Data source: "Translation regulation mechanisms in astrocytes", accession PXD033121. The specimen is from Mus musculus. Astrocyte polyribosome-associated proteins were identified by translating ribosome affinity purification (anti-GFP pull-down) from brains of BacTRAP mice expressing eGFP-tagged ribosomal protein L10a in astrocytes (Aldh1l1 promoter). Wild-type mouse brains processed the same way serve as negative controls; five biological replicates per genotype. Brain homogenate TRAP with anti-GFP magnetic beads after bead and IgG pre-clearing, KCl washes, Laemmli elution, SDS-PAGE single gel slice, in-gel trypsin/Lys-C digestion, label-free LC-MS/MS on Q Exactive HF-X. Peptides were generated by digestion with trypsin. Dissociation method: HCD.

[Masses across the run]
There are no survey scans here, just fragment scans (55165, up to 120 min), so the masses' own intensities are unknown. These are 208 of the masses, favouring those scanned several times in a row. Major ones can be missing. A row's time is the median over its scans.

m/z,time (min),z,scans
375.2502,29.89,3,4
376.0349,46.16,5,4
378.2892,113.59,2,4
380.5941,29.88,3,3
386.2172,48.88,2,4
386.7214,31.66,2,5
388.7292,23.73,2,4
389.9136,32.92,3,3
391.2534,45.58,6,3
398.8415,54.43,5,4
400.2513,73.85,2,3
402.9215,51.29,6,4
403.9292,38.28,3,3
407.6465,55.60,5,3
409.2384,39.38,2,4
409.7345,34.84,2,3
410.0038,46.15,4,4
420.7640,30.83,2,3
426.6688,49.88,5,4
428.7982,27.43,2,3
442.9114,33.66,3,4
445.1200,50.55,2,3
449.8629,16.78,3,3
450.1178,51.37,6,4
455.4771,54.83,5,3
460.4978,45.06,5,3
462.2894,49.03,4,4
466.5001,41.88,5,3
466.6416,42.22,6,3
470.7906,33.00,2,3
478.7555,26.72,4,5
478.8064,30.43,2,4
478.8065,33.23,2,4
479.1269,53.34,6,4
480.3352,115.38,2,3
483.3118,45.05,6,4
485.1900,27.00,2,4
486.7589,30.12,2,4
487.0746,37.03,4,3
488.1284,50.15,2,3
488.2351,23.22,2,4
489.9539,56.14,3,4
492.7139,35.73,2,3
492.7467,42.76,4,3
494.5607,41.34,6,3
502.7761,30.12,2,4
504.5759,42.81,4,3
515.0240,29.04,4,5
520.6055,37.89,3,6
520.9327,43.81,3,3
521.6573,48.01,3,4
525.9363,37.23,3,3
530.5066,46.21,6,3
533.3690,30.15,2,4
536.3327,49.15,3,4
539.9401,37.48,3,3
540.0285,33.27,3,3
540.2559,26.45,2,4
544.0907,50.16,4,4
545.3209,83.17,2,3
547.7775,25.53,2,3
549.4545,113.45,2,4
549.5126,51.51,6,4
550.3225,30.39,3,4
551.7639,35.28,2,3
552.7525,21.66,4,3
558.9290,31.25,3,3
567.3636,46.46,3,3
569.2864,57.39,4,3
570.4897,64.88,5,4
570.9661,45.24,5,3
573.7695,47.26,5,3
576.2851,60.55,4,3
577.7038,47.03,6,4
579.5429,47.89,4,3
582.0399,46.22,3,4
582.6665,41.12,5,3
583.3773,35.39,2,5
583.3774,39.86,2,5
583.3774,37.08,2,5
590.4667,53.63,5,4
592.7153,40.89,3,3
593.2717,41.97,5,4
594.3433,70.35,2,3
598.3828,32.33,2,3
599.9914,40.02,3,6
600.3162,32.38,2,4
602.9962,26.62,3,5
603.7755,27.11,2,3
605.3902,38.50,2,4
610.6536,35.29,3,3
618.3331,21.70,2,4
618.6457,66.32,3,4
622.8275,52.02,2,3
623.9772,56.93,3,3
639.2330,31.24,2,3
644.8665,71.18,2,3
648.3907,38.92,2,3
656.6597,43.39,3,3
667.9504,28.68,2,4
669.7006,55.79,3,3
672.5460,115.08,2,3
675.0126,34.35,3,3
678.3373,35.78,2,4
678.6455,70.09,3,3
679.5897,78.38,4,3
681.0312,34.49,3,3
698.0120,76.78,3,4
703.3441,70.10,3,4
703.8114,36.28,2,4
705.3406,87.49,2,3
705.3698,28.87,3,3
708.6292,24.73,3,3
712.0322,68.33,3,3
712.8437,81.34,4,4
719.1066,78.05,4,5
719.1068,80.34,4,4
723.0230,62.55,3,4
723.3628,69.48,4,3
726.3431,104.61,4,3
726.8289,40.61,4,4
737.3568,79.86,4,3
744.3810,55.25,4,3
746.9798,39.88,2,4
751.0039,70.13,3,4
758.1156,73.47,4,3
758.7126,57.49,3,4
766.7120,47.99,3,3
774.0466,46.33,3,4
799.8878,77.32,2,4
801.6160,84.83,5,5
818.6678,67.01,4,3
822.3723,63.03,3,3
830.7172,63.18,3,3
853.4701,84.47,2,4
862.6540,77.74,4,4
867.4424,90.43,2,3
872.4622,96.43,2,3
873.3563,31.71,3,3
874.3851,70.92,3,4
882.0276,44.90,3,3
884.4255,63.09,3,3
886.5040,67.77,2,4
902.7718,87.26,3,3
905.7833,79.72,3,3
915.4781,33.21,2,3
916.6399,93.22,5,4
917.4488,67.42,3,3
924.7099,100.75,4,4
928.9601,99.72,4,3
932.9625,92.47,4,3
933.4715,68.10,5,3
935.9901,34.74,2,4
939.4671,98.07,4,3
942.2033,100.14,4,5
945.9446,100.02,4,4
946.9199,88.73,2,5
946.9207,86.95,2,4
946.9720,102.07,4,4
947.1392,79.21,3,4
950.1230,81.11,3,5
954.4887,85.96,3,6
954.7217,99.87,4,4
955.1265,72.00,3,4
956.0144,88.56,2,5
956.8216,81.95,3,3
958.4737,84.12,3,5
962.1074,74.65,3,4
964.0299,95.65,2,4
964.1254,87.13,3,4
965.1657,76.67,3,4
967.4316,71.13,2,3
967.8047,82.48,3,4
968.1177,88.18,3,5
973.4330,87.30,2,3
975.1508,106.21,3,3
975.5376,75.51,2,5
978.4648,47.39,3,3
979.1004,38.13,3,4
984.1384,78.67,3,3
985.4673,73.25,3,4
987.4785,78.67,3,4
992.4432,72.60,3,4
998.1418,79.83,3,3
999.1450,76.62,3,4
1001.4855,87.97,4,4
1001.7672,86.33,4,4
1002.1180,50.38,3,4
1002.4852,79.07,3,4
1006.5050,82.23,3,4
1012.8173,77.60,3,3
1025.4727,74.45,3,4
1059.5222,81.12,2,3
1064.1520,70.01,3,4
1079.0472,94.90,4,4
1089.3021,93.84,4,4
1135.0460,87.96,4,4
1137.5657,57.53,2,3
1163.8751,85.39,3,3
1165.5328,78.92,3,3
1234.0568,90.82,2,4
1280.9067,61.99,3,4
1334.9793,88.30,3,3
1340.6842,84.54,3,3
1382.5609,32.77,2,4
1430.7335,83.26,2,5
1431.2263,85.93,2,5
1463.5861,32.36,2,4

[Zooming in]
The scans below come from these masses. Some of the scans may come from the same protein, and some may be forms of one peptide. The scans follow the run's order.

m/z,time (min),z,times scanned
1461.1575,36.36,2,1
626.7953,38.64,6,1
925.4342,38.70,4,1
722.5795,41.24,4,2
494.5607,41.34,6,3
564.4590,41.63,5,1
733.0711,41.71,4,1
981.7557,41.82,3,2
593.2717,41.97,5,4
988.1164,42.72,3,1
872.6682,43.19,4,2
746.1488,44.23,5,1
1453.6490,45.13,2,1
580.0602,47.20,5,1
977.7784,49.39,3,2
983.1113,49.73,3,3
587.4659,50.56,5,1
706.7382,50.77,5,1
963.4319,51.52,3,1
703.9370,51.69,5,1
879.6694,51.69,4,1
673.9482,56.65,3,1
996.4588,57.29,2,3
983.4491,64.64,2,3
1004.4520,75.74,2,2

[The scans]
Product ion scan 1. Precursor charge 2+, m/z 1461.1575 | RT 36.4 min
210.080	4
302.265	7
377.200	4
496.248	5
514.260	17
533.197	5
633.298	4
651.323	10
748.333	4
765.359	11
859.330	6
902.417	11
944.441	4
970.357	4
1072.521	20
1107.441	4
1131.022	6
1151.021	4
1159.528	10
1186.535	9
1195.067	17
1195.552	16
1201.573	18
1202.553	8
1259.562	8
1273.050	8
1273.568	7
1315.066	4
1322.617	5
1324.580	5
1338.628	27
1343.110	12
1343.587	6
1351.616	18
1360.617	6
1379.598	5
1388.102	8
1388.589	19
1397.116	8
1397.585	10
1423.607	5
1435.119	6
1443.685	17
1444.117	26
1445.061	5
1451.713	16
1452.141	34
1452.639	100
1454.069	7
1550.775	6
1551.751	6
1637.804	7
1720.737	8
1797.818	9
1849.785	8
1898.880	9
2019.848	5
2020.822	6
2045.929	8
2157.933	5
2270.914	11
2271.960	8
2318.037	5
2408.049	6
Best match: SNW[+15.9949]EAGNTFTC[+57.0215]SVLHEGLHNHHTEK
Conf.: strong
Source protein: Ig gamma-1 chain C region secreted form (Ighg1, P01868)
What each peak is: 377.200 = y3; 496.248 = y4-H2O; 514.260 = y4; 533.197 = b4; 633.298 = y5-H2O; 651.323 = y5; 748.333 = y6-NH3; 765.359 = y6; 859.330 = b8-NH3; 902.417 = y7; 1072.521 = y9; 1107.441 = b10-NH3; 1131.022 = y19++; 1151.021 = y20-NH3++; 1159.528 = y20++; 1186.535 = y21-NH3++; 1195.067 = y21++; 1201.573 = y10; 1259.562 = y22++; 1273.050 = b22++; 1315.066 = b23-NH3++; 1338.628 = y11; 1351.616 = y23-H2O++; 1360.617 = y23++; 1379.598 = b24-NH3++; 1388.102 = b24++; 1451.713 = y12; 1452.141 = precursor-H2O++; 1452.639 = precursor-NH3++; 1550.775 = y13; 1637.804 = y14; 1720.737 = b15; 1797.818 = y15; 1849.785 = b16; 1898.880 = y16; 2019.848 = b18; 2045.929 = y17; 2318.037 = y20; 2408.049 = b21

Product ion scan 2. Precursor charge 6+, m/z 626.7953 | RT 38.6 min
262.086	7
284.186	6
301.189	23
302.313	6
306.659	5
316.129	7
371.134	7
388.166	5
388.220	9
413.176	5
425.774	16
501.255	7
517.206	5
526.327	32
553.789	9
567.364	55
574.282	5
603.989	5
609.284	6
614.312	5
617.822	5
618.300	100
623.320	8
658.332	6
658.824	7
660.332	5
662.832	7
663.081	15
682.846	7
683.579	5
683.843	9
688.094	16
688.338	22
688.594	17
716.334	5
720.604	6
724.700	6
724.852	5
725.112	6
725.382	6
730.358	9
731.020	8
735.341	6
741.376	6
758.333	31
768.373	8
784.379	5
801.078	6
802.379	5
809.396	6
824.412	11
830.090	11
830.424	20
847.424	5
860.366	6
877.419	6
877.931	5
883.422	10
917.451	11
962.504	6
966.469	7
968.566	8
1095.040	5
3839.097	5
Best match: SNWEAGNTFTC[+57.0215]SVLHEGLHNHHTE[+57.0215]KSLSHSPGK
Conf.: very weak
Not ruled out: SNWEAGNTFTC[+57.0215]SVLHEGLHNHHTEK[+57.0215]SLSHSPGK - very weak; SNWEAGNTFTC[+57.0215]SVLHEGLHNHH[+57.0215]TEKSLSHSPGK - very weak
Positional isomers that this scan does not fully resolve.
Source protein: Ig gamma-1 chain C region secreted form (Ighg1, P01868), if the peptide is right
What each peak is, assuming the first: 301.189 = y3; 306.659 = y6++; 371.134 = b3-NH3; 388.166 = b3; 388.220 = y4; 501.255 = y13+++; 517.206 = b4; 614.312 = y11++; 682.846 = y12++; 725.382 = y7; 730.358 = y19+++; 801.078 = y21+++; 830.090 = y22+++; 830.424 = y22+++ iso1; 860.366 = b8; 883.422 = y23+++; 1095.040 = y19++

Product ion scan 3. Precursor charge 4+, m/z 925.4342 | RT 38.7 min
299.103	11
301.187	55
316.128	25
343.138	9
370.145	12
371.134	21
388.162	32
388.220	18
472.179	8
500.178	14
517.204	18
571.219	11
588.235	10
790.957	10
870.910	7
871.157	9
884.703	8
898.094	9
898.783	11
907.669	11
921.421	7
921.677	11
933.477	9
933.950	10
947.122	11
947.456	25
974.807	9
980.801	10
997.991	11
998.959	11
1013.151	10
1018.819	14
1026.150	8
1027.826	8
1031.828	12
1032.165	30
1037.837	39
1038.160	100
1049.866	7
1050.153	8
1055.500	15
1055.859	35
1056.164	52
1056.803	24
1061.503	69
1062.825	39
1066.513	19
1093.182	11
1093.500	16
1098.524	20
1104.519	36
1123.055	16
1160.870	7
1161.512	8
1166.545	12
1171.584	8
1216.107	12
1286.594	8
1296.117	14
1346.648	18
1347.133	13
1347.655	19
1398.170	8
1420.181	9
Best match: SNWEAGNTFTC[+57.0215]SVLHEGLHNHHTEKSLSHSPGK
Conf.: very strong
Source protein: Ig gamma-1 chain C region secreted form (Ighg1, P01868)
What each peak is: 301.187 = y3; 316.128 = internal WE; 370.145 = b3-H2O; 371.134 = b3-NH3; 388.162 = b3; 388.220 = y4; 500.178 = b4-NH3; 517.204 = b4; 571.219 = b5-NH3; 588.235 = b5; 898.094 = y24+++; 933.477 = y17++; 947.122 = y25+++; 947.456 = y25+++ iso1; 980.801 = y26+++; 997.991 = y18++; 1018.819 = y27+++; 1037.837 = y28+++; 1061.503 = y29+++; 1066.513 = y19++; 1104.519 = b29+++; 1123.055 = y20++; 1166.545 = y31+++; 1216.107 = y22++; 1296.117 = y23++; 1346.648 = y24++; 1420.181 = y25++

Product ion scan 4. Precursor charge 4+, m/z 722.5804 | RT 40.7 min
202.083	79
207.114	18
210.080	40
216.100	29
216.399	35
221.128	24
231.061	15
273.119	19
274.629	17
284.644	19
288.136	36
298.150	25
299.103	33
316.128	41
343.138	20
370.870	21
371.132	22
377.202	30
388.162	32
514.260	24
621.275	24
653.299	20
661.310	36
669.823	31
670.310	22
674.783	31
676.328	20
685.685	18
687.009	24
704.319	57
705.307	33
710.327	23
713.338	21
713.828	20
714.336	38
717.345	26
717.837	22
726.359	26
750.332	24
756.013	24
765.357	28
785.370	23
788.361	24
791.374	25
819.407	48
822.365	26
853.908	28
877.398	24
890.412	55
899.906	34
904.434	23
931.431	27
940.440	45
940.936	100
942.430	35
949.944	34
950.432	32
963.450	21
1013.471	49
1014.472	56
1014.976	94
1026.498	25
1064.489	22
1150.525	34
Best match: unidentified

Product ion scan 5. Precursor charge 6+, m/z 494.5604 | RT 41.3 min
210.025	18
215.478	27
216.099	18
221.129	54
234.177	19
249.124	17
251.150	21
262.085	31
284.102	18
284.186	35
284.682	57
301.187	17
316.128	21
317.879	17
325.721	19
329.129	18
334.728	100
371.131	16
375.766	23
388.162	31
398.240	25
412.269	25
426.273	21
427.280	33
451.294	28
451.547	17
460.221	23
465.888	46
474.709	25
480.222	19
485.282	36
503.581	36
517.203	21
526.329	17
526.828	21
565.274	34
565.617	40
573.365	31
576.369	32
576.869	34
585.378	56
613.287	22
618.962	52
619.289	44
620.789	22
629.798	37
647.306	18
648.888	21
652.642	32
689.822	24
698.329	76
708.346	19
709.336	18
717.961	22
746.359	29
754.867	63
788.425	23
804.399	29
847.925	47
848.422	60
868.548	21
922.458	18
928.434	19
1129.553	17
Best match: SNWEAGNTFTC[+57.0215]SVLHEGLHNHHTE[+57.0215]K
Conf.: very weak
Not ruled out: SNWEAGNTFTC[+57.0215]SVLHEGLHNH[+57.0215]HTEK - very weak; SNWEAGNTFTC[+57.0215]SVLHEGLHNHH[+57.0215]TEK - very weak
Positional isomers that this scan does not fully resolve.
Source protein: Ig gamma-1 chain C region secreted form (Ighg1, P01868), if the peptide is right
What each peak is, assuming the first: 371.131 = b3-NH3; 388.162 = b3; 460.221 = internal C[+57.0215]SVL; 465.888 = y11+++; 480.222 = y7++; 503.581 = y12+++; 517.203 = b4; 565.274 = y9++; 565.617 = y14+++; 618.962 = y15+++; 620.789 = y10-H2O++; 629.798 = y10++; 652.642 = y16+++; 689.822 = y11-NH3++; 698.329 = y11++; 708.346 = y5; 746.359 = y12-NH3++; 754.867 = y12++; 804.399 = y13++; 847.925 = y14++; 848.422 = y14++ iso1; 1129.553 = y9

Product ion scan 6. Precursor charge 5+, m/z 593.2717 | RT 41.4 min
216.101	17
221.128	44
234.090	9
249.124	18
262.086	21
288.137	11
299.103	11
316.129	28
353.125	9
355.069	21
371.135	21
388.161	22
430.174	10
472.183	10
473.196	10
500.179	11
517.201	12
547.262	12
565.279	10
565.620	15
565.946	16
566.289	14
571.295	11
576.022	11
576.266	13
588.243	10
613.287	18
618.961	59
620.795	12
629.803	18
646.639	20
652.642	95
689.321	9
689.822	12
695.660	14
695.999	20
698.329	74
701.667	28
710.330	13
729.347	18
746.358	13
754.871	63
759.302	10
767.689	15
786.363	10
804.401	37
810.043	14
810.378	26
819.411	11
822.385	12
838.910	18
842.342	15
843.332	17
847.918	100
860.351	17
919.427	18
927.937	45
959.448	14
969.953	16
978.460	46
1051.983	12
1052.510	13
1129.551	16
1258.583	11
Best match: SNWEAGNTFTC[+57.0215]SVLHEGLHNHHTE[+57.0215]K
Conf.: very weak
Not ruled out: SNWEAGNTFTC[+57.0215]SVLHEGLHNH[+57.0215]HTEK - very weak; SNWEAGNTFTC[+57.0215]SVLHEGLHNHH[+57.0215]TEK - very weak
Positional isomers that this scan does not fully resolve.
Source protein: Ig gamma-1 chain C region secreted form (Ighg1, P01868), if the peptide is right
What each peak is, assuming the first: 221.128 = internal TF-CO; 234.090 = internal TC[+57.0215]-CO; 249.124 = internal TF; 262.086 = internal TC[+57.0215]; 288.137 = internal WE-CO; 316.129 = internal WE; 371.135 = b3-NH3; 388.161 = b3; 430.174 = internal NWE; 500.179 = b4-NH3; 517.201 = b4; 565.279 = y9++; 565.620 = y14+++; 588.243 = b5; 618.961 = y15+++; 620.795 = y10-H2O++; 629.803 = y10++; 652.642 = y16+++; 689.321 = y11-H2O++; 689.822 = y11-NH3++; 698.329 = y11++; 701.667 = y17+++; 746.358 = y12-NH3++; 754.871 = y12++; 759.302 = b7; 804.401 = y13++; 822.385 = y6; 838.910 = y14-H2O++; 842.342 = b8-H2O; 843.332 = b8-NH3; 847.918 = y14++; 860.351 = b8; 919.427 = y15-NH3++; 927.937 = y15++; 959.448 = y7; 969.953 = y16-NH3++; 978.460 = y16++; 1051.983 = y17++; 1129.551 = y9; 1258.583 = y10

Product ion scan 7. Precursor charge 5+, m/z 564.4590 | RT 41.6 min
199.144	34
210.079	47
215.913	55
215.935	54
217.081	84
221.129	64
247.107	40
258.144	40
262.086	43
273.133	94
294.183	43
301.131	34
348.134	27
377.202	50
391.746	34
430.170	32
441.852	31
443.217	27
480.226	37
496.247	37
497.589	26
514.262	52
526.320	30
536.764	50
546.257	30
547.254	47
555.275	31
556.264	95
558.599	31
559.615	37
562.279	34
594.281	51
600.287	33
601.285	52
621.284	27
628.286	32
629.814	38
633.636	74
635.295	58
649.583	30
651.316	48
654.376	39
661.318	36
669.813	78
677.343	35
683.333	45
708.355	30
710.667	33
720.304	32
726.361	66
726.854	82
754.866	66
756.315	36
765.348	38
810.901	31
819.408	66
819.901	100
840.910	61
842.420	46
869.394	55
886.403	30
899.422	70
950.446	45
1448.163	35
Relative to scan 1, the neutral mass is about 103.04 Da lighter. Shared peaks include scan 1's y3, y4 and y5.
Best match: NWEAGNTFTC[+57.0215]SVLHEGLHNHHTEK
Conf.: very strong
Source protein: Ig gamma-1 chain C region secreted form (Ighg1, P01868)
What each peak is: 258.144 = y2-H2O; 273.133 = a2; 301.131 = b2; 377.202 = y3; 430.170 = b3; 496.247 = y4-H2O; 514.262 = y4; 536.764 = y9++; 601.285 = y10++; 633.636 = y16+++; 651.316 = y5; 669.813 = y11++; 726.361 = y12++; 810.901 = y14-NH3++; 819.408 = y14++; 899.422 = y15++

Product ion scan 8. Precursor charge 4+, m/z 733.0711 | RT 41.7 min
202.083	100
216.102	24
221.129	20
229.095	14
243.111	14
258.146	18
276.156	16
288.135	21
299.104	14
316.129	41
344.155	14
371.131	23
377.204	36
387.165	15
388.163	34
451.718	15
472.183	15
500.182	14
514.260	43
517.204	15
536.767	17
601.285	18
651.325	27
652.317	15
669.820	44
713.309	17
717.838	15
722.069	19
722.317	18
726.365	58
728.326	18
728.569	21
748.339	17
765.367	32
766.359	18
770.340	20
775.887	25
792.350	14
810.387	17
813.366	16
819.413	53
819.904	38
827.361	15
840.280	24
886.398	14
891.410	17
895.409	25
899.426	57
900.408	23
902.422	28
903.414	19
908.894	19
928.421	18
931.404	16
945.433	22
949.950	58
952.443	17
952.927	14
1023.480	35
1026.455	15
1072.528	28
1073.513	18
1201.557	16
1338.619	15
Compared with scan 1, the neutral mass is about 7.95 Da heavier. Recurring here: that scan's y3, y4, y5, y6, y7, y9, y10 and y11.
Best match: SNWEAGNTFTC[+57.0215]SVLHEGLHNHHTEK with an aluminium ion in place of three protons (+23.958 Da); the site is not settled
Conf.: strong
Source protein: Ig gamma-1 chain C region secreted form (Ighg1, P01868)
What each peak is: 202.083 = b2; 243.111 = internal AGN; 258.146 = y2-H2O; 276.156 = y2; 344.155 = internal AGNT; 371.131 = b3-NH3; 377.204 = y3; 388.163 = b3; 451.718 = y7++; 514.260 = y4; 536.767 = y9++; 601.285 = y10++; 651.325 = y5; 669.820 = y11++; 717.838 = y12-NH3++; 722.317 = b19+++; 726.365 = y12++; 728.569 = precursor-H2O++++; 748.339 = y6-NH3; 765.367 = y6; 775.887 = y13++; 819.413 = y14++; 899.426 = y15++; 902.422 = y7; 949.950 = y16++; 1023.480 = y17++; 1072.528 = y9; 1201.557 = y10; 1338.619 = y11

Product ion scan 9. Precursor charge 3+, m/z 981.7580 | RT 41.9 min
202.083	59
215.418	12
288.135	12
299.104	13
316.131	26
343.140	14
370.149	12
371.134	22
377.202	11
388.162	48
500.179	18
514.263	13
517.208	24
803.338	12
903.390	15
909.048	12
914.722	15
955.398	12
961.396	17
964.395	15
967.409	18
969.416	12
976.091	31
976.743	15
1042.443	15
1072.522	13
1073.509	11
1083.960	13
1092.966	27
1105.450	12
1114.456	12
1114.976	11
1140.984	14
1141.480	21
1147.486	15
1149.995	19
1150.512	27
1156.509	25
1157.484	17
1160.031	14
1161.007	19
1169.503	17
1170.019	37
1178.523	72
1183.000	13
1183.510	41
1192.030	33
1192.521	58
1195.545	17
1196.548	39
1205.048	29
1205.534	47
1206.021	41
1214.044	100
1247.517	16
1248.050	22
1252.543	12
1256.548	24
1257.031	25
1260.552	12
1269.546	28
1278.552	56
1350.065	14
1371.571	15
Best match: SNWEAGNTFTC[+57.0215]SVLHEGLHNHHTEK + a potassium ion in place of a proton (+37.956 Da) (site open)
Conf.: weak
Source protein: Ig gamma-1 chain C region secreted form (Ighg1, P01868), if the peptide is right
What each peak is: 202.083 = b2; 288.135 = internal WE-CO; 316.131 = internal WE; 370.149 = b3-H2O; 371.134 = b3-NH3; 377.202 = y3; 388.162 = b3; 500.179 = b4-NH3; 514.263 = y4; 517.208 = b4; 976.091 = precursor-NH3+++; 1042.443 = y17++; 1072.522 = y9; 1083.960 = y18-H2O++; 1092.966 = y18++; 1140.984 = y19-H2O++; 1141.480 = y19-NH3++; 1149.995 = y19++; 1169.503 = y20-H2O++; 1170.019 = y20-NH3++; 1178.523 = y20++; 1205.048 = y21-H2O++; 1205.534 = y21-NH3++; 1214.044 = y21++; 1269.546 = y22-H2O++; 1278.552 = y22++; 1371.571 = y23++

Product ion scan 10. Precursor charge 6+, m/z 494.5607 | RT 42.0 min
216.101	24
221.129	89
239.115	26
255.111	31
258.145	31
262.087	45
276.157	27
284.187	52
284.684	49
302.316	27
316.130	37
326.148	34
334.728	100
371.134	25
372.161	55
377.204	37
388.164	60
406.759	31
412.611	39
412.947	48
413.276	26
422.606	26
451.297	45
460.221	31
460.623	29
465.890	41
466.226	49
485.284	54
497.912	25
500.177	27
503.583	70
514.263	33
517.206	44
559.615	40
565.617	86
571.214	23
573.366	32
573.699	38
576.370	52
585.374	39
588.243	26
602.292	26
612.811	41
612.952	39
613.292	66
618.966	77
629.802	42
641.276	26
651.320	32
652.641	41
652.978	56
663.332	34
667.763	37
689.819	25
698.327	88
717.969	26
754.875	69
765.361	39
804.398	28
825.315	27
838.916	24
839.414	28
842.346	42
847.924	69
Best match: SNWEAGNTFTC[+57.0215]SVLHE[+57.0215]GLHNHHTEK
Conf.: very weak
Not ruled out: SNWEAGNTFTC[+57.0215]SVLHEGLH[+57.0215]NHHTEK - very weak; SNWEAGNTFTC[+57.0215]SVLH[+57.0215]EGLHNHHTEK - very weak
Positional isomers that this scan does not fully resolve.
Source protein: Ig gamma-1 chain C region secreted form (Ighg1, P01868), if the peptide is right
What each peak is, assuming the first: 216.101 = internal NT; 239.115 = internal HT; 258.145 = y2-H2O; 262.087 = internal TC[+57.0215]; 276.157 = y2; 316.130 = internal WE; 371.134 = b3-NH3; 377.204 = y3; 388.164 = b3; 460.221 = internal C[+57.0215]SVL; 465.890 = y11+++; 466.226 = y11+++ iso1; 500.177 = b4-NH3; 503.583 = y12+++; 514.263 = y4; 517.206 = b4; 565.617 = y14+++; 571.214 = b5-NH3; 588.243 = b5; 618.966 = y15+++; 629.802 = y10++; 651.320 = y5; 652.641 = y16+++; 652.978 = y16+++ iso1; 689.819 = y11-NH3++; 698.327 = y11++; 754.875 = y12++; 765.361 = y6; 804.398 = y13++; 838.916 = y14-H2O++; 839.414 = y14-NH3++; 842.346 = b8-H2O; 847.924 = y14++

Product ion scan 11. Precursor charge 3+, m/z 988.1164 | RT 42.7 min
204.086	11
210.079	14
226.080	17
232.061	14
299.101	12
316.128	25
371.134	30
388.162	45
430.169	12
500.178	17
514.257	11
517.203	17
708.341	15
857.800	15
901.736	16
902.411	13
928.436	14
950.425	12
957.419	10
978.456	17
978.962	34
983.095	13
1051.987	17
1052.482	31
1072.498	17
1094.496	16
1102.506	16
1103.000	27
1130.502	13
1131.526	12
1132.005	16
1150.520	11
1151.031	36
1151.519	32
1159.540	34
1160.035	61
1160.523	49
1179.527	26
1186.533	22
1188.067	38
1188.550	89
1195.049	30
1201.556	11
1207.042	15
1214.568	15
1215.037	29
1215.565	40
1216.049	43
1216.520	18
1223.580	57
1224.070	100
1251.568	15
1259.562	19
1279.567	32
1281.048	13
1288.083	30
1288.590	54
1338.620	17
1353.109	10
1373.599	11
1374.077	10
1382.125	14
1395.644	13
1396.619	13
Best match: SNWEAGNTFTC[+57.0215]SVLH[+57.0215]EGLHNHHTEK
Conf.: very weak
Source protein: Ig gamma-1 chain C region secreted form (Ighg1, P01868), if the peptide is right
What each peak is: 371.134 = b3-NH3; 388.162 = b3; 430.169 = internal NWE; 500.178 = b4-NH3; 514.257 = y4; 517.203 = b4; 902.411 = y7; 978.456 = y16++; 978.962 = y16++ iso1; 1051.987 = y17++; 1052.482 = y17++ iso1; 1102.506 = y18++; 1103.000 = y18++ iso1; 1150.520 = y19-H2O++; 1151.031 = y19-NH3++; 1159.540 = y19++; 1160.035 = y19++ iso1; 1179.527 = y20-NH3++; 1188.067 = y20++; 1201.556 = y10; 1214.568 = y21-H2O++; 1215.037 = y21-NH3++; 1216.049 = b21-H2O++; 1216.520 = b21-NH3++; 1223.580 = y21++; 1279.567 = y22-NH3++; 1288.083 = y22++; 1288.590 = y22++ iso1; 1395.644 = y11

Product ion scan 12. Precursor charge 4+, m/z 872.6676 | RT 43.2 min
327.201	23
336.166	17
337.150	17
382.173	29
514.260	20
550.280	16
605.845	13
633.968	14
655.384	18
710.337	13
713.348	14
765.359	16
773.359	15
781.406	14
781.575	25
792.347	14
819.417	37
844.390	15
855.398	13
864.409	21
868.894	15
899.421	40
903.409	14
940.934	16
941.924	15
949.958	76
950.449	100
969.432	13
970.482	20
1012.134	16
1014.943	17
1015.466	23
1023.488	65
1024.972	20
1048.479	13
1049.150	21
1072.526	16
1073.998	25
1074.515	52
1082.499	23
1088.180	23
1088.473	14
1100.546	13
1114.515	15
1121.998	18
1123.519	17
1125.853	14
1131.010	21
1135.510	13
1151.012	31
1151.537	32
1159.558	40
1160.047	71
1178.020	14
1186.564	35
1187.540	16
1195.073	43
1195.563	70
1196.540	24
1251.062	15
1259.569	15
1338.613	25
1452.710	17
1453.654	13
Against scan 7, the neutral mass is about 669.38 Da heavier. Shared peaks include that scan's y4, y14++ and y15++.
Best match: LNVQKSNWEAGNTFTC[+57.0215]SVLHEGLHNHHTEK
Conf.: very strong
Source protein: Ig gamma-1 chain C region secreted form (Ighg1, P01868)
What each peak is: 327.201 = b3; 514.260 = y4; 550.280 = b9++; 713.348 = b13-NH3++; 765.359 = y6; 773.359 = y20+++; 819.417 = y14++; 844.390 = y29++++; 899.421 = y15++; 940.934 = y16-H2O++; 949.958 = y16++; 969.432 = b17++; 1023.488 = y17++; 1072.526 = y9; 1073.998 = y18++; 1114.515 = b29+++; 1131.010 = y19++; 1151.012 = y20-NH3++; 1159.558 = y20++; 1186.564 = y21-NH3++; 1195.073 = y21++; 1251.062 = y22-NH3++; 1259.569 = y22++; 1338.613 = y11

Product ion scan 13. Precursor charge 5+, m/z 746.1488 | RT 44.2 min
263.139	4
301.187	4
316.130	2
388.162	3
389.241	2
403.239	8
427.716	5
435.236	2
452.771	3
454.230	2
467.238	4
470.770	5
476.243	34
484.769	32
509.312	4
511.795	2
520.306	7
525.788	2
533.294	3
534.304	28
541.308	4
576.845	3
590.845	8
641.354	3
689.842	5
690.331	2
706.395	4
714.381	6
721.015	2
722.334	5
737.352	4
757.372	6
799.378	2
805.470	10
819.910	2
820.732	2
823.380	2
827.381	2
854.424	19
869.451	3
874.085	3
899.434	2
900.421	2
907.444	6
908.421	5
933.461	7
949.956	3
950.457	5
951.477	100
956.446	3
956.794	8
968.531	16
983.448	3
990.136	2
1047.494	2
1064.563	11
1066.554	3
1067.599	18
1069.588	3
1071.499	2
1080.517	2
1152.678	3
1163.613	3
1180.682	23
Best match: SNWEAGNTFTC[+57.0215]SVLHEGLHNHHTEKS[+27.9949]LSHSPGK
Conf.: very weak
Not ruled out: SNWEAGNTFTC[+57.0215]SVLHEGLHNHHTEKSLS[+27.9949]HSPGK - very weak; SNWEAGNTFTC[+57.0215]SVLHEGLHNHHTEKSLSHS[+27.9949]PGK - very weak; SNWEAGNTFTC[+57.0215]SVLHEGLHNHHTEK[+27.9949]SLSHSPGK - very weak
Positional isomers that this scan does not fully resolve.
Source protein: Ig gamma-1 chain C region secreted form (Ighg1, P01868), if the peptide is right
What each peak is, assuming the first: 263.139 = y5++; 301.187 = y3; 316.130 = internal WE; 388.162 = b3; 476.243 = y9-NH3++; 484.769 = y9++; 823.380 = y8-NH3; 907.444 = y24+++; 951.477 = y9-NH3; 956.446 = y25+++; 968.531 = y9; 990.136 = y26+++; 1071.499 = y19-H2O++; 1080.517 = y19++

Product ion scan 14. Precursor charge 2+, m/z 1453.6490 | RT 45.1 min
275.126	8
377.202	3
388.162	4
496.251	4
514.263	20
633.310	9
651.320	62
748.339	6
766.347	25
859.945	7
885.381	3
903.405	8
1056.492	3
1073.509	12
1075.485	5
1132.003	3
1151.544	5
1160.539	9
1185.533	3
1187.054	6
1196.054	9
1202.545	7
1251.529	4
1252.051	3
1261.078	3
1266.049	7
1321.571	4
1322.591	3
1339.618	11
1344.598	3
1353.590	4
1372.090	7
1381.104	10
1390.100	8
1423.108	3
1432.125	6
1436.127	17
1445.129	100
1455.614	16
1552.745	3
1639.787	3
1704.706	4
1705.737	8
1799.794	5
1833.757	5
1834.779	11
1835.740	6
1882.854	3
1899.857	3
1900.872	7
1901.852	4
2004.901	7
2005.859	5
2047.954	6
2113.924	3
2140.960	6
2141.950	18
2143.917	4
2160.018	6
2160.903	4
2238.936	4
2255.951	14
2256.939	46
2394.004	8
Relative to scan 1, the neutral mass is about 15.02 Da lighter. Shared peaks include scan 1's y3, y4 and y5.
Best match: SNWEAGNTFTC[+57.0215]SVLHEGLHN[+0.9840]HHTEK
Conf.: strong
Source protein: Ig gamma-1 chain C region secreted form (Ighg1, P01868)
What each peak is: 275.126 = internal HH; 377.202 = y3; 388.162 = b3; 496.251 = y4-H2O; 514.263 = y4; 633.310 = y5-H2O; 651.320 = y5; 748.339 = y6-H2O; 766.347 = y6; 885.381 = y7-H2O; 903.405 = y7; 1056.492 = y9-NH3; 1073.509 = y9; 1185.533 = y10-NH3; 1187.054 = y21-NH3++; 1202.545 = y10; 1322.591 = y11-NH3; 1339.618 = y11; 1344.598 = y23-NH3++; 1372.090 = b24-NH3++; 1445.129 = precursor-NH3++; 1833.757 = b16; 1882.854 = y16-NH3; 1899.857 = y16; 2140.960 = b19; 2238.936 = b20-NH3; 2255.951 = b20

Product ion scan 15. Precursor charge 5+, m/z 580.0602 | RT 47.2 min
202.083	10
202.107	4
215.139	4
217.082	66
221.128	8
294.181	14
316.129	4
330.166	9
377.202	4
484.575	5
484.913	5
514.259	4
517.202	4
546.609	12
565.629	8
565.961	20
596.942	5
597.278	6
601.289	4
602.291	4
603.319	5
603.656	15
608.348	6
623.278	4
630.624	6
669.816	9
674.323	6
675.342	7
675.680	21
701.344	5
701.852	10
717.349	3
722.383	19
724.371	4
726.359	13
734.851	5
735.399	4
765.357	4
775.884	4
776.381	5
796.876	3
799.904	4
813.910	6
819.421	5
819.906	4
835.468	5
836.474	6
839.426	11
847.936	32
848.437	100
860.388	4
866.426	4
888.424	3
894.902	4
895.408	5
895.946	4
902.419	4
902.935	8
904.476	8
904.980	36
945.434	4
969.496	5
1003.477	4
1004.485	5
Compared with scan 1, this peptide measures about 25.04 Da lighter. The peaks in common include that scan's y3, y4, y6 and y7.
Best match: SNWEAGNTFTC[+47.9847]SVLHEGLHNHHTEK
Conf.: strong
Source protein: Ig gamma-1 chain C region secreted form (Ighg1, P01868)
What each peak is: 202.083 = b2; 377.202 = y3; 484.575 = y12+++; 484.913 = y12+++ iso1; 514.259 = y4; 517.202 = b4; 546.609 = y14+++; 596.942 = y15+++; 597.278 = y15+++ iso1; 601.289 = y10++; 630.624 = y16+++; 669.816 = y11++; 717.349 = y12-H2O++; 726.359 = y12++; 765.357 = y6; 775.884 = y13++; 776.381 = y13++ iso1; 819.421 = y14++; 894.902 = y15++; 895.408 = y15++ iso1; 902.419 = y7; 945.434 = y16++

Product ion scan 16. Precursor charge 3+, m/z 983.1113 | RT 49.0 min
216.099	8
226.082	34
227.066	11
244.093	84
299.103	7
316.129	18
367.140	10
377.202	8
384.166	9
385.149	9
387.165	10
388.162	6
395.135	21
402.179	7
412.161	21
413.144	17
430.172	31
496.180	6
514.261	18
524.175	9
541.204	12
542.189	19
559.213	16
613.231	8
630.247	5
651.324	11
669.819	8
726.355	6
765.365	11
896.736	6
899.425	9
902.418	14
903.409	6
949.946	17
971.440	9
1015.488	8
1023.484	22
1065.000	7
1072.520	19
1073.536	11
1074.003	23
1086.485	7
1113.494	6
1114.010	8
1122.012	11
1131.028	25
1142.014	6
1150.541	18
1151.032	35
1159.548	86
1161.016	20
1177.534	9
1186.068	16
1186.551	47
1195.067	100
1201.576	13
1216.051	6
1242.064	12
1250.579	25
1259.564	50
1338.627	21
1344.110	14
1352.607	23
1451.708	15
Against scan 8, this peptide measures about 18.06 Da heavier. The peaks in common include that scan's y9, y10, y11, y11++, y12++, y15++, y16++ and y17++.
Best match: [+42.0106]-SNWEAGNTFTC[+57.0215]SVLHEGLHNHHTEK
Conf.: weak
Source protein: Ig gamma-1 chain C region secreted form (Ighg1, P01868), if the peptide is right
What each peak is: 216.099 = a2; 226.082 = b2-H2O; 227.066 = b2-NH3; 244.093 = b2; 316.129 = internal WE; 377.202 = y3; 387.165 = internal WEA; 402.179 = a3; 412.161 = b3-H2O; 413.144 = b3-NH3; 430.172 = b3; 514.261 = y4; 541.204 = b4-H2O; 542.189 = b4-NH3; 559.213 = b4; 613.231 = b5-NH3; 630.247 = b5; 651.324 = y5; 669.819 = y11++; 726.355 = y12++; 765.365 = y6; 899.425 = y15++; 902.418 = y7; 949.946 = y16++; 1015.488 = y8; 1023.484 = y17++; 1065.000 = y18-H2O++; 1072.520 = y9; 1074.003 = y18++; 1122.012 = y19-H2O++; 1131.028 = y19++; 1150.541 = y20-H2O++; 1151.032 = y20-NH3++; 1159.548 = y20++; 1186.068 = y21-H2O++; 1186.551 = y21-NH3++; 1195.067 = y21++; 1201.576 = y10; 1250.579 = y22-H2O++; 1259.564 = y22++; 1338.627 = y11; 1344.110 = y23-NH3++; 1352.607 = y23++; 1451.708 = y12

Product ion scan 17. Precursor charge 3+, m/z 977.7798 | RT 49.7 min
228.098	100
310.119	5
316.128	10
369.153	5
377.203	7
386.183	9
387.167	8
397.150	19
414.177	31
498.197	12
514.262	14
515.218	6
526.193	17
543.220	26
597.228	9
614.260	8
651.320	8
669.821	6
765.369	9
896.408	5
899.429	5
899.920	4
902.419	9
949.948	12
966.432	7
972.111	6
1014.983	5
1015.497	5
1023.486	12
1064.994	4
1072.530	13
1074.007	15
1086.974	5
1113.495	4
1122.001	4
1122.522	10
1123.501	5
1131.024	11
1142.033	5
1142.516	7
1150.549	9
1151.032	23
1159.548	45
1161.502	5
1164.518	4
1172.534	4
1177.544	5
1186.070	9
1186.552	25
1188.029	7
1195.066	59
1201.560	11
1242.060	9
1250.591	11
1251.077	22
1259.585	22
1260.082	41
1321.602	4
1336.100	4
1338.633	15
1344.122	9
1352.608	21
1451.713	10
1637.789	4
Against scan 8, the neutral mass is about 2.06 Da heavier. The peaks in common include that scan's y7, y9, y10, y11, y11++, y15++, y16++ and y17++.
Best match: [+26.0157]-SNWEAGNTFTC[+57.0215]SVLHEGLHNHHTEK
Conf.: moderate
Source protein: Ig gamma-1 chain C region secreted form (Ighg1, P01868), if the peptide is right
What each peak is: 228.098 = b2; 316.128 = internal WE; 369.153 = internal WEA-H2O; 377.203 = y3; 386.183 = a3; 387.167 = internal WEA; 397.150 = b3-NH3; 414.177 = b3; 514.262 = y4; 526.193 = b4-NH3; 543.220 = b4; 597.228 = b5-NH3; 614.260 = b5; 651.320 = y5; 669.821 = y11++; 765.369 = y6; 899.429 = y15++; 902.419 = y7; 949.948 = y16++; 972.111 = precursor-NH3+++; 1014.983 = y17-NH3++; 1015.497 = y8; 1023.486 = y17++; 1064.994 = y18-H2O++; 1072.530 = y9; 1074.007 = y18++; 1122.522 = y19-NH3++; 1131.024 = y19++; 1150.549 = y20-H2O++; 1151.032 = y20-NH3++; 1159.548 = y20++; 1186.070 = y21-H2O++; 1186.552 = y21-NH3++; 1195.066 = y21++; 1201.560 = y10; 1250.591 = y22-H2O++; 1251.077 = y22-NH3++; 1259.585 = y22++; 1260.082 = y22++ iso1; 1321.602 = y11-NH3; 1338.633 = y11; 1344.122 = y23-NH3++; 1352.608 = y23++; 1451.713 = y12; 1637.789 = y14

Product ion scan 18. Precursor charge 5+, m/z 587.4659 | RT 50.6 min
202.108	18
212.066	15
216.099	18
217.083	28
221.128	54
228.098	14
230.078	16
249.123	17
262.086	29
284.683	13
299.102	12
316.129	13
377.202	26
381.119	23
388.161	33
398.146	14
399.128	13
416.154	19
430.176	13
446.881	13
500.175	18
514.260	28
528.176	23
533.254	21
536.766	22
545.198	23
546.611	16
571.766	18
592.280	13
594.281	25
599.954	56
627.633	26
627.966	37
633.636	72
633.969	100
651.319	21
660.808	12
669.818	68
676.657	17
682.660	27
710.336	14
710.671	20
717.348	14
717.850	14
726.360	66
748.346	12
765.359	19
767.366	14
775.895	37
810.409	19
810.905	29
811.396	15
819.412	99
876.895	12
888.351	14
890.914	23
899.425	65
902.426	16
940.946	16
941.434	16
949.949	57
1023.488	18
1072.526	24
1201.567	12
Best match: [+27.9949]-SNWEAGNTFTC[+57.0215]SVLHEGLHNHHTEK
Conf.: weak
Not ruled out: S[+27.9949]NWEAGNTFTC[+57.0215]SVLHEGLHNHHTEK - weak
Positional isomers that this scan does not fully resolve.
Source protein: Ig gamma-1 chain C region secreted form (Ighg1, P01868)
What each peak is, assuming the first: 212.066 = b2-H2O; 216.099 = internal NT; 230.078 = b2; 249.123 = y4-NH3++; 262.086 = internal TC[+57.0215]; 316.129 = internal WE; 377.202 = y3; 388.161 = a3; 398.146 = b3-H2O; 399.128 = b3-NH3; 416.154 = b3; 446.881 = y11+++; 514.260 = y4; 528.176 = b4-NH3; 536.766 = y9++; 545.198 = b4; 546.611 = y14+++; 592.280 = y10-H2O++; 599.954 = y15+++; 633.636 = y16+++; 633.969 = y16+++ iso1; 651.319 = y5; 660.808 = y11-H2O++; 669.818 = y11++; 682.660 = y17+++; 717.348 = y12-H2O++; 717.850 = y12-NH3++; 726.360 = y12++; 748.346 = y6-NH3; 765.359 = y6; 775.895 = y13++; 810.409 = y14-H2O++; 810.905 = y14-NH3++; 819.412 = y14++; 888.351 = b8; 890.914 = y15-NH3++; 899.425 = y15++; 902.426 = y7; 940.946 = y16-H2O++; 941.434 = y16-NH3++; 949.949 = y16++; 1023.488 = y17++; 1072.526 = y9; 1201.567 = y10

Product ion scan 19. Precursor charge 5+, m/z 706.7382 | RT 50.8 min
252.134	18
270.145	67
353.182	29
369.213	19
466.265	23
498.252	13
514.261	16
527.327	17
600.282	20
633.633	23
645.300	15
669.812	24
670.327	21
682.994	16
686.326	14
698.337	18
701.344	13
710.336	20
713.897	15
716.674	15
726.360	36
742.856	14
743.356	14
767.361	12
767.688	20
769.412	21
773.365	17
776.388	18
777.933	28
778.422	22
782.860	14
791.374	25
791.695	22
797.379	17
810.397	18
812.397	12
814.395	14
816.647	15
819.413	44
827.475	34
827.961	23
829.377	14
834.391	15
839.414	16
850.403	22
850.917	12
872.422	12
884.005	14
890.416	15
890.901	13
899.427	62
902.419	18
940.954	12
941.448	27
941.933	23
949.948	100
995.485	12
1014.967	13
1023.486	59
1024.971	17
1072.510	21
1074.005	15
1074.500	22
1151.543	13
Best match: [+42.0106]-LNVQKSNWEAGNTFTC[+57.0215]SVLHEGLHNHHTEK
Conf.: weak
Source protein: Ig gamma-1 chain C region secreted form (Ighg1, P01868), if the peptide is right
What each peak is: 252.134 = b2-H2O; 270.145 = b2; 369.213 = b3; 498.252 = b8-NH3++; 514.261 = y4; 633.633 = y16+++; 669.812 = y11++; 726.360 = y12++; 742.856 = b13++; 743.356 = b13++ iso1; 773.365 = y20+++; 810.397 = y14-H2O++; 819.413 = y14++; 890.416 = y15-H2O++; 890.901 = y15-NH3++; 899.427 = y15++; 902.419 = y7; 940.954 = y16-H2O++; 941.448 = y16-NH3++; 949.948 = y16++; 995.485 = b8-NH3; 1014.967 = y17-NH3++; 1023.486 = y17++; 1072.510 = y9; 1074.005 = y18++; 1074.500 = y18++ iso1

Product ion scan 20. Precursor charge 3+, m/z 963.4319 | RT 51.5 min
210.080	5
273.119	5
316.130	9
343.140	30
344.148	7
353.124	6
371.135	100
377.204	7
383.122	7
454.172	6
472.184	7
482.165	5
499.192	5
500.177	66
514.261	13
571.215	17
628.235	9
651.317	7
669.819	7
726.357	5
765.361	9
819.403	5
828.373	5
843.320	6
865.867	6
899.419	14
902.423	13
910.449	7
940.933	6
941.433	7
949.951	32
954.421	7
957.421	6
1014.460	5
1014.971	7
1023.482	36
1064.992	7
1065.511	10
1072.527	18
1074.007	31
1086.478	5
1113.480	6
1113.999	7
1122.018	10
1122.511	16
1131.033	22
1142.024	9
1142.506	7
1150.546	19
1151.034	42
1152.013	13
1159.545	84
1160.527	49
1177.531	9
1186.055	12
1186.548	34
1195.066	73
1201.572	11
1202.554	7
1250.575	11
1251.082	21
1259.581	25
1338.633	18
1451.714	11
Compared with scan 15, the neutral mass is about 7.99 Da lighter. Shared peaks include that scan's y3, y4, y6, y7, y11++, y12++ and y14++.
Best match: SN[-17.0265]WEAGNTFTC[+57.0215]SVLHEGLHNHHTEK
Conf.: moderate
Source protein: Ig gamma-1 chain C region secreted form (Ighg1, P01868), if the peptide is right
What each peak is: 273.119 = internal GNT; 316.130 = internal WE; 343.140 = a3; 353.124 = b3-H2O; 371.135 = b3; 377.204 = y3; 472.184 = a4; 482.165 = b4-H2O; 500.177 = b4; 514.261 = y4; 571.215 = b5; 628.235 = b6; 651.317 = y5; 669.819 = y11++; 726.357 = y12++; 765.361 = y6; 819.403 = y14++; 843.320 = b8; 899.419 = y15++; 902.423 = y7; 940.933 = y16-H2O++; 941.433 = y16-NH3++; 949.951 = y16++; 957.421 = precursor-H2O+++; 1014.971 = y17-NH3++; 1023.482 = y17++; 1064.992 = y18-H2O++; 1072.527 = y9; 1074.007 = y18++; 1122.018 = y19-H2O++; 1122.511 = y19-NH3++; 1131.033 = y19++; 1150.546 = y20-H2O++; 1151.034 = y20-NH3++; 1159.545 = y20++; 1186.055 = y21-H2O++; 1186.548 = y21-NH3++; 1195.066 = y21++; 1201.572 = y10; 1250.575 = y22-H2O++; 1251.082 = y22-NH3++; 1259.581 = y22++; 1338.633 = y11; 1451.714 = y12

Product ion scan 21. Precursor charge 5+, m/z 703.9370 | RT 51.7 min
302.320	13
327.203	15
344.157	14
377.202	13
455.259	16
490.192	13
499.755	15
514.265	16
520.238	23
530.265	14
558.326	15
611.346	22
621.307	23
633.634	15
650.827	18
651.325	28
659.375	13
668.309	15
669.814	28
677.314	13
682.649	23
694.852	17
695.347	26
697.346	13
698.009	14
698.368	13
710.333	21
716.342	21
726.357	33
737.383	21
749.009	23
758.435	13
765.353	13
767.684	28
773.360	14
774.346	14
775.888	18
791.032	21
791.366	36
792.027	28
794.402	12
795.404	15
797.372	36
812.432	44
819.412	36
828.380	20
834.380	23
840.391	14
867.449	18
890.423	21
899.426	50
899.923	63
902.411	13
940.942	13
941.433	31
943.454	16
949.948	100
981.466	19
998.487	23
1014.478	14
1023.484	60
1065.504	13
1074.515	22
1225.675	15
Against scan 12, this peptide measures about 28.01 Da heavier. The peaks in common include scan 12's b3, y4, y6, y14++, y15++, y16++, y17++ and y20+++.
Best match: LNVQK[+27.9949]SNWEAGNTFTC[+57.0215]SVLHEGLHNHHTEK
Conf.: weak
Not ruled out: LNVQKS[+27.9949]NWEAGNTFTC[+57.0215]SVLHEGLHNHHTEK - very weak; [+27.9949]-LNVQKSNWEAGNTFTC[+57.0215]SVLHEGLHNHHTEK - very weak
Positional isomers that this scan does not fully resolve.
Source protein: Ig gamma-1 chain C region secreted form (Ighg1, P01868)
What each peak is, assuming the first: 327.203 = b3; 344.157 = internal AGNT; 377.202 = y3; 455.259 = b4; 499.755 = b8++; 514.265 = y4; 611.346 = b5; 633.634 = y16+++; 651.325 = y5; 669.814 = y11++; 682.649 = y17+++; 716.342 = y18+++; 726.357 = y12++; 765.353 = y6; 773.360 = y20+++; 775.888 = y13++; 794.402 = b7-H2O; 795.404 = b7-NH3; 812.432 = b7; 819.412 = y14++; 834.380 = b22+++; 890.423 = y15-H2O++; 899.426 = y15++; 899.923 = y15++ iso1; 902.411 = y7; 940.942 = y16-H2O++; 941.433 = y16-NH3++; 949.948 = y16++; 981.466 = b8-NH3; 998.487 = b8; 1014.478 = y17-H2O++; 1023.484 = y17++; 1065.504 = y18-NH3++

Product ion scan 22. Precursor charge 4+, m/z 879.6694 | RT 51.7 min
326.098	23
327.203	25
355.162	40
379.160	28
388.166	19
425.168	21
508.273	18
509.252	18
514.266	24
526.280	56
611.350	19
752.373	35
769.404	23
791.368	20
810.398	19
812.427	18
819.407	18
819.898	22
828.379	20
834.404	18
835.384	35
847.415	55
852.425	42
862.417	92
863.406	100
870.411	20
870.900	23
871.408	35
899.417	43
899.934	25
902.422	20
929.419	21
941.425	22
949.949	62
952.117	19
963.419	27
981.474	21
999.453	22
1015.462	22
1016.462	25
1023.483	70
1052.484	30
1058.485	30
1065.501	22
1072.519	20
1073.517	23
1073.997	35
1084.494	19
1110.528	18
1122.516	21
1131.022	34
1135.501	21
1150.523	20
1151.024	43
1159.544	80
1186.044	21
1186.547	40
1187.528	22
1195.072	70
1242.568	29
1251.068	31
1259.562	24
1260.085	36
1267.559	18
Relative to scan 12, the neutral mass is about 28.01 Da heavier. The peaks in common include that scan's y15++, y16++, y17++, y18++, y19++, y20++, y21++ and y22++.
Best match: LNVQK[+27.9949]SNWEAGNTFTC[+57.0215]SVLHEGLHNHHTEK
Conf.: strong
Source protein: Ig gamma-1 chain C region secreted form (Ighg1, P01868)
What each peak is: 327.203 = b3; 514.266 = y4; 611.350 = b5; 810.398 = y14-H2O++; 812.427 = b7; 819.407 = y14++; 834.404 = b22+++; 899.417 = y15++; 902.422 = y7; 941.425 = y16-NH3++; 949.949 = y16++; 981.474 = b8-NH3; 1023.483 = y17++; 1065.501 = y18-NH3++; 1072.519 = y9; 1073.517 = y9 iso1; 1073.997 = y18++; 1110.528 = b9-NH3; 1122.516 = y19-NH3++; 1131.022 = y19++; 1150.523 = y20-H2O++; 1151.024 = y20-NH3++; 1159.544 = y20++; 1186.044 = y21-H2O++; 1186.547 = y21-NH3++; 1195.072 = y21++; 1242.568 = b22-NH3++; 1251.068 = b22++; 1259.562 = y22++

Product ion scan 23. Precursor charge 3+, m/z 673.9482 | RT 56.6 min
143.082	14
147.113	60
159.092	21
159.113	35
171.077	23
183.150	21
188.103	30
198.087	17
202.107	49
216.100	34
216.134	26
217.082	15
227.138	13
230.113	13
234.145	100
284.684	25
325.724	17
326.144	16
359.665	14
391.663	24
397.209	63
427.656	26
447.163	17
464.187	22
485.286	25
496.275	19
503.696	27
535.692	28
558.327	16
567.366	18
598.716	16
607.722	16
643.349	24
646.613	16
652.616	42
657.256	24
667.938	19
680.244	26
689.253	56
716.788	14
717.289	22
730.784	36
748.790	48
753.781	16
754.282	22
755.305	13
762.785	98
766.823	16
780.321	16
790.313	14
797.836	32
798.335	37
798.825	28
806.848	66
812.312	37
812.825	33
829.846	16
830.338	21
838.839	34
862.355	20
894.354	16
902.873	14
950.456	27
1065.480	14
Best match: NTQPIM[+15.9949]DTDGSYFVYSK with a calcium ion in place of two protons (+37.947 Da); the site is not settled
Conf.: strong
Source protein: Ig gamma-1 chain C region secreted form (Ighg1, P01868) (or a close relative)
What each peak is: 147.113 = y1; 188.103 = a2; 198.087 = b2-H2O; 216.100 = b2; 216.134 = y2-H2O; 234.145 = y2; 326.144 = b3-H2O; 397.209 = y3; 496.275 = y4; 643.349 = y5; 652.616 = precursor-CH4SO+++; 667.938 = precursor-H2O+++; 790.313 = y13++; 806.848 = y14-CH4SO++; 829.846 = y14-H2O++; 830.338 = y14-NH3++; 838.839 = y14++; 894.354 = y15-NH3++; 902.873 = y15++; 950.456 = y8; 1065.480 = y9

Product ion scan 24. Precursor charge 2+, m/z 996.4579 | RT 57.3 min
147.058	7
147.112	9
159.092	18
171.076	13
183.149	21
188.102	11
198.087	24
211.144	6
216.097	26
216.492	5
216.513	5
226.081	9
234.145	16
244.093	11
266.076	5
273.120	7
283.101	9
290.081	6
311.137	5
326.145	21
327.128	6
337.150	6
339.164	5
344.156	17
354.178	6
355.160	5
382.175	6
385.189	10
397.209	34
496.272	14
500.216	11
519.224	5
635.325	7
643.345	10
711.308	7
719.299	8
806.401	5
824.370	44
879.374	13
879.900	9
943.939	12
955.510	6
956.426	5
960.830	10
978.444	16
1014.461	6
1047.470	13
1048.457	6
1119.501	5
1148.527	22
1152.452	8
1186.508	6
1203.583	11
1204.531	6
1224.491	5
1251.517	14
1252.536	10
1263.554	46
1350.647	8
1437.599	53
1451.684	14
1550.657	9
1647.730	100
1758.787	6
Best match: NTQPIMNTNGS[+27.9949]YFVYSK
Conf.: moderate
Source protein: Ig gamma-1 chain C region secreted form (Ighg1, P01868), if the peptide is right
What each peak is: 147.112 = y1; 188.102 = a2; 198.087 = b2-H2O; 216.097 = b2; 234.145 = y2; 273.120 = internal TNG; 326.145 = b3-H2O; 327.128 = b3-NH3; 344.156 = b3; 397.209 = y3; 496.272 = y4; 643.345 = y5; 711.308 = y12-NH3++; 806.401 = y6; 879.900 = y15-H2O++; 978.444 = y8; 1014.461 = b9; 1186.508 = b11; 1758.787 = b15

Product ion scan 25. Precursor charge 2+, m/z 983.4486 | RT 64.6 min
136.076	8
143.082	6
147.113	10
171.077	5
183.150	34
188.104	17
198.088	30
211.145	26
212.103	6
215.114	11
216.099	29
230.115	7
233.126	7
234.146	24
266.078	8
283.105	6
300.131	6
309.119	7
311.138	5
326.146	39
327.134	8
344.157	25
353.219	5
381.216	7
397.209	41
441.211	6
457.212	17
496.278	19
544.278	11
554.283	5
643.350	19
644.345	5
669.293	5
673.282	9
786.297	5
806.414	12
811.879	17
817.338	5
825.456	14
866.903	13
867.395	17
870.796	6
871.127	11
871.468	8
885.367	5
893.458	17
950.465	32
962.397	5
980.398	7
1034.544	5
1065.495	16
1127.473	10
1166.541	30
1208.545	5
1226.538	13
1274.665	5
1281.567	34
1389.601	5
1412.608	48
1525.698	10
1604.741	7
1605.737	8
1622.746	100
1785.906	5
Against scan 23, this peptide measures about 53.94 Da lighter. The peaks in common include that scan's b2, y1, y2, y3, y4, y5, y8 and y9. Moved by the same mass, divided by the ion's charge: that scan's y14++ to 811.879.
Best match: NTQPIMDTDGSYFVYSK
Conf.: very strong
Source protein: Ig gamma-1 chain C region secreted form (Ighg1, P01868) (or a close relative)
What each peak is: 136.076 = Y immonium; 147.113 = y1; 183.150 = internal PI-CO; 188.104 = a2; 198.088 = b2-H2O; 211.145 = internal PI; 212.103 = internal TQ-H2O; 216.099 = b2; 230.115 = internal TQ; 234.146 = y2; 311.138 = internal YF; 326.146 = b3-H2O; 327.134 = b3-NH3; 344.157 = b3; 397.209 = y3; 441.211 = b4; 457.212 = internal PIMD; 496.278 = y4; 643.350 = y5; 806.414 = y6; 811.879 = y14++; 866.903 = y15-H2O++; 867.395 = y15-NH3++; 950.465 = y8; 1065.495 = y9; 1166.541 = y10; 1281.567 = y11; 1412.608 = y12; 1525.698 = y13; 1604.741 = y14-H2O; 1605.737 = y14-H2O iso1; 1622.746 = y14

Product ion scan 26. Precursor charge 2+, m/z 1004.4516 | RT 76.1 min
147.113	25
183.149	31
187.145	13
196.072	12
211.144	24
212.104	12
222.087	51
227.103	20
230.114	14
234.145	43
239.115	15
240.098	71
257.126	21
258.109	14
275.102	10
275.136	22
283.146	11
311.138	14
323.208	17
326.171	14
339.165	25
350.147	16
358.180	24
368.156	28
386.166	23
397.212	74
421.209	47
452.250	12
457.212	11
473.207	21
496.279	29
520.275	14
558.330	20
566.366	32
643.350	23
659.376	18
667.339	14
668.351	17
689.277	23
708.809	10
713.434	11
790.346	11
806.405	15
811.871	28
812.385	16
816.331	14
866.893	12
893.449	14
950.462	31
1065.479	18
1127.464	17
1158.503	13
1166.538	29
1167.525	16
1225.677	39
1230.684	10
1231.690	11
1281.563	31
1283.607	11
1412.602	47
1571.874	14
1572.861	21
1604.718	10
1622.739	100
Relative to scan 25, the neutral mass is about 42.01 Da heavier. Shared peaks include that scan's y6, y8, y9, y10, y11, y12, y14 and y14++. Moved by the same mass: that scan's b2 to 258.109, b3 to 386.166.
Best match: [+42.0106]-NTQPIMDTDGSYFVYSK
Conf.: strong
Source protein: Ig gamma-1 chain C region secreted form (Ighg1, P01868) (or a close relative)
What each peak is: 147.113 = y1; 183.149 = internal PI-CO; 211.144 = internal PI; 230.114 = a2; 234.145 = y2; 240.098 = b2-H2O; 258.109 = b2; 283.146 = internal YF-CO; 311.138 = internal YF; 368.156 = b3-H2O; 386.166 = b3; 397.212 = y3; 457.212 = internal PIMD; 496.279 = y4; 643.350 = y5; 806.405 = y6; 811.871 = y14++; 866.893 = y15-H2O++; 893.449 = y7; 950.462 = y8; 1065.479 = y9; 1166.538 = y10; 1281.563 = y11; 1412.602 = y12; 1604.718 = y14-H2O; 1622.739 = y14

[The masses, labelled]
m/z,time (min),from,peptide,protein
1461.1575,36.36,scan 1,SNW[+15.9949]EAGNTFTC[+57.0215]SVLHEGLHNHHTEK,Ighg1
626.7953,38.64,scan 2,SNWEAGNTFTC[+57.0215]SVLHEGLHNHHTE[+57.0215]KSLSHSPGK (only a guess),"Ighg1, if the peptide is right"
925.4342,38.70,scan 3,SNWEAGNTFTC[+57.0215]SVLHEGLHNHHTEKSLSHSPGK,Ighg1
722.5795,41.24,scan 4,unknown,-
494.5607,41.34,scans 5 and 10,SNWEAGNTFTC[+57.0215]SVLHE[+57.0215]GLHNHHTEK (only a guess),"Ighg1, if the peptide is right"
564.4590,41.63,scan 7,NWEAGNTFTC[+57.0215]SVLHEGLHNHHTEK,Ighg1
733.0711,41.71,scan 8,SNWEAGNTFTC[+57.0215]SVLHEGLHNHHTEK + an aluminium ion in place of three protons (+23.958 Da) (site open),Ighg1
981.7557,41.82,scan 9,SNWEAGNTFTC[+57.0215]SVLHEGLHNHHTEK with a potassium ion in place of a proton (+37.956 Da); the site is not settled (only a guess),"Ighg1, if the peptide is right"
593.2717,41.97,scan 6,SNWEAGNTFTC[+57.0215]SVLHEGLHNHHTE[+57.0215]K (only a guess),"Ighg1, if the peptide is right"
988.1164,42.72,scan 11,SNWEAGNTFTC[+57.0215]SVLH[+57.0215]EGLHNHHTEK (only a guess),"Ighg1, if the peptide is right"
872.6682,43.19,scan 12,LNVQKSNWEAGNTFTC[+57.0215]SVLHEGLHNHHTEK,Ighg1
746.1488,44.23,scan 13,SNWEAGNTFTC[+57.0215]SVLHEGLHNHHTEKS[+27.9949]LSHSPGK (only a guess),"Ighg1, if the peptide is right"
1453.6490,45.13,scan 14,SNWEAGNTFTC[+57.0215]SVLHEGLHN[+0.9840]HHTEK,Ighg1
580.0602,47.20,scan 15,SNWEAGNTFTC[+47.9847]SVLHEGLHNHHTEK,Ighg1
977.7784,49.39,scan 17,[+26.0157]-SNWEAGNTFTC[+57.0215]SVLHEGLHNHHTEK (uncertain),"Ighg1, if the peptide is right"
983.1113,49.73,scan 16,[+42.0106]-SNWEAGNTFTC[+57.0215]SVLHEGLHNHHTEK (uncertain),"Ighg1, if the peptide is right"
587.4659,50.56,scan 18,[+27.9949]-SNWEAGNTFTC[+57.0215]SVLHEGLHNHHTEK (site uncertain),Ighg1
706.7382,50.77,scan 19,[+42.0106]-LNVQKSNWEAGNTFTC[+57.0215]SVLHEGLHNHHTEK (only a guess),"Ighg1, if the peptide is right"
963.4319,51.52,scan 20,SN[-17.0265]WEAGNTFTC[+57.0215]SVLHEGLHNHHTEK (uncertain),"Ighg1, if the peptide is right"
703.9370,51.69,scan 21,LNVQK[+27.9949]SNWEAGNTFTC[+57.0215]SVLHEGLHNHHTEK (site uncertain),Ighg1
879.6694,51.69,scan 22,LNVQK[+27.9949]SNWEAGNTFTC[+57.0215]SVLHEGLHNHHTEK,Ighg1
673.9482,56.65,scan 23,NTQPIM[+15.9949]DTDGSYFVYSK with a calcium ion in place of two protons (+37.947 Da); the site is not settled,Ighg1 (or a close relative)
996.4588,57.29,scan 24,NTQPIMNTNGS[+27.9949]YFVYSK (uncertain),"Ighg1, if the peptide is right"
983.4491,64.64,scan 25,NTQPIMDTDGSYFVYSK,Ighg1 (or a close relative)
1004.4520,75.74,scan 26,[+42.0106]-NTQPIMDTDGSYFVYSK,Ighg1 (or a close relative)

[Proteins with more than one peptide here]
- Scans 1, 3, 7, 8, 12, 14, 15, 18, 21, 22, 23, 25 and 26: 5 peptides of Ig gamma-1 chain C region secreted form (Ighg1, P01868). These scans cover residues 270-324 of its 324 residues. 1 of the peptides could also come from a close relative. Scans 2, 5, 6, 9, 10, 11, 13, 16, 17, 19, 20 and 24 may belong here too.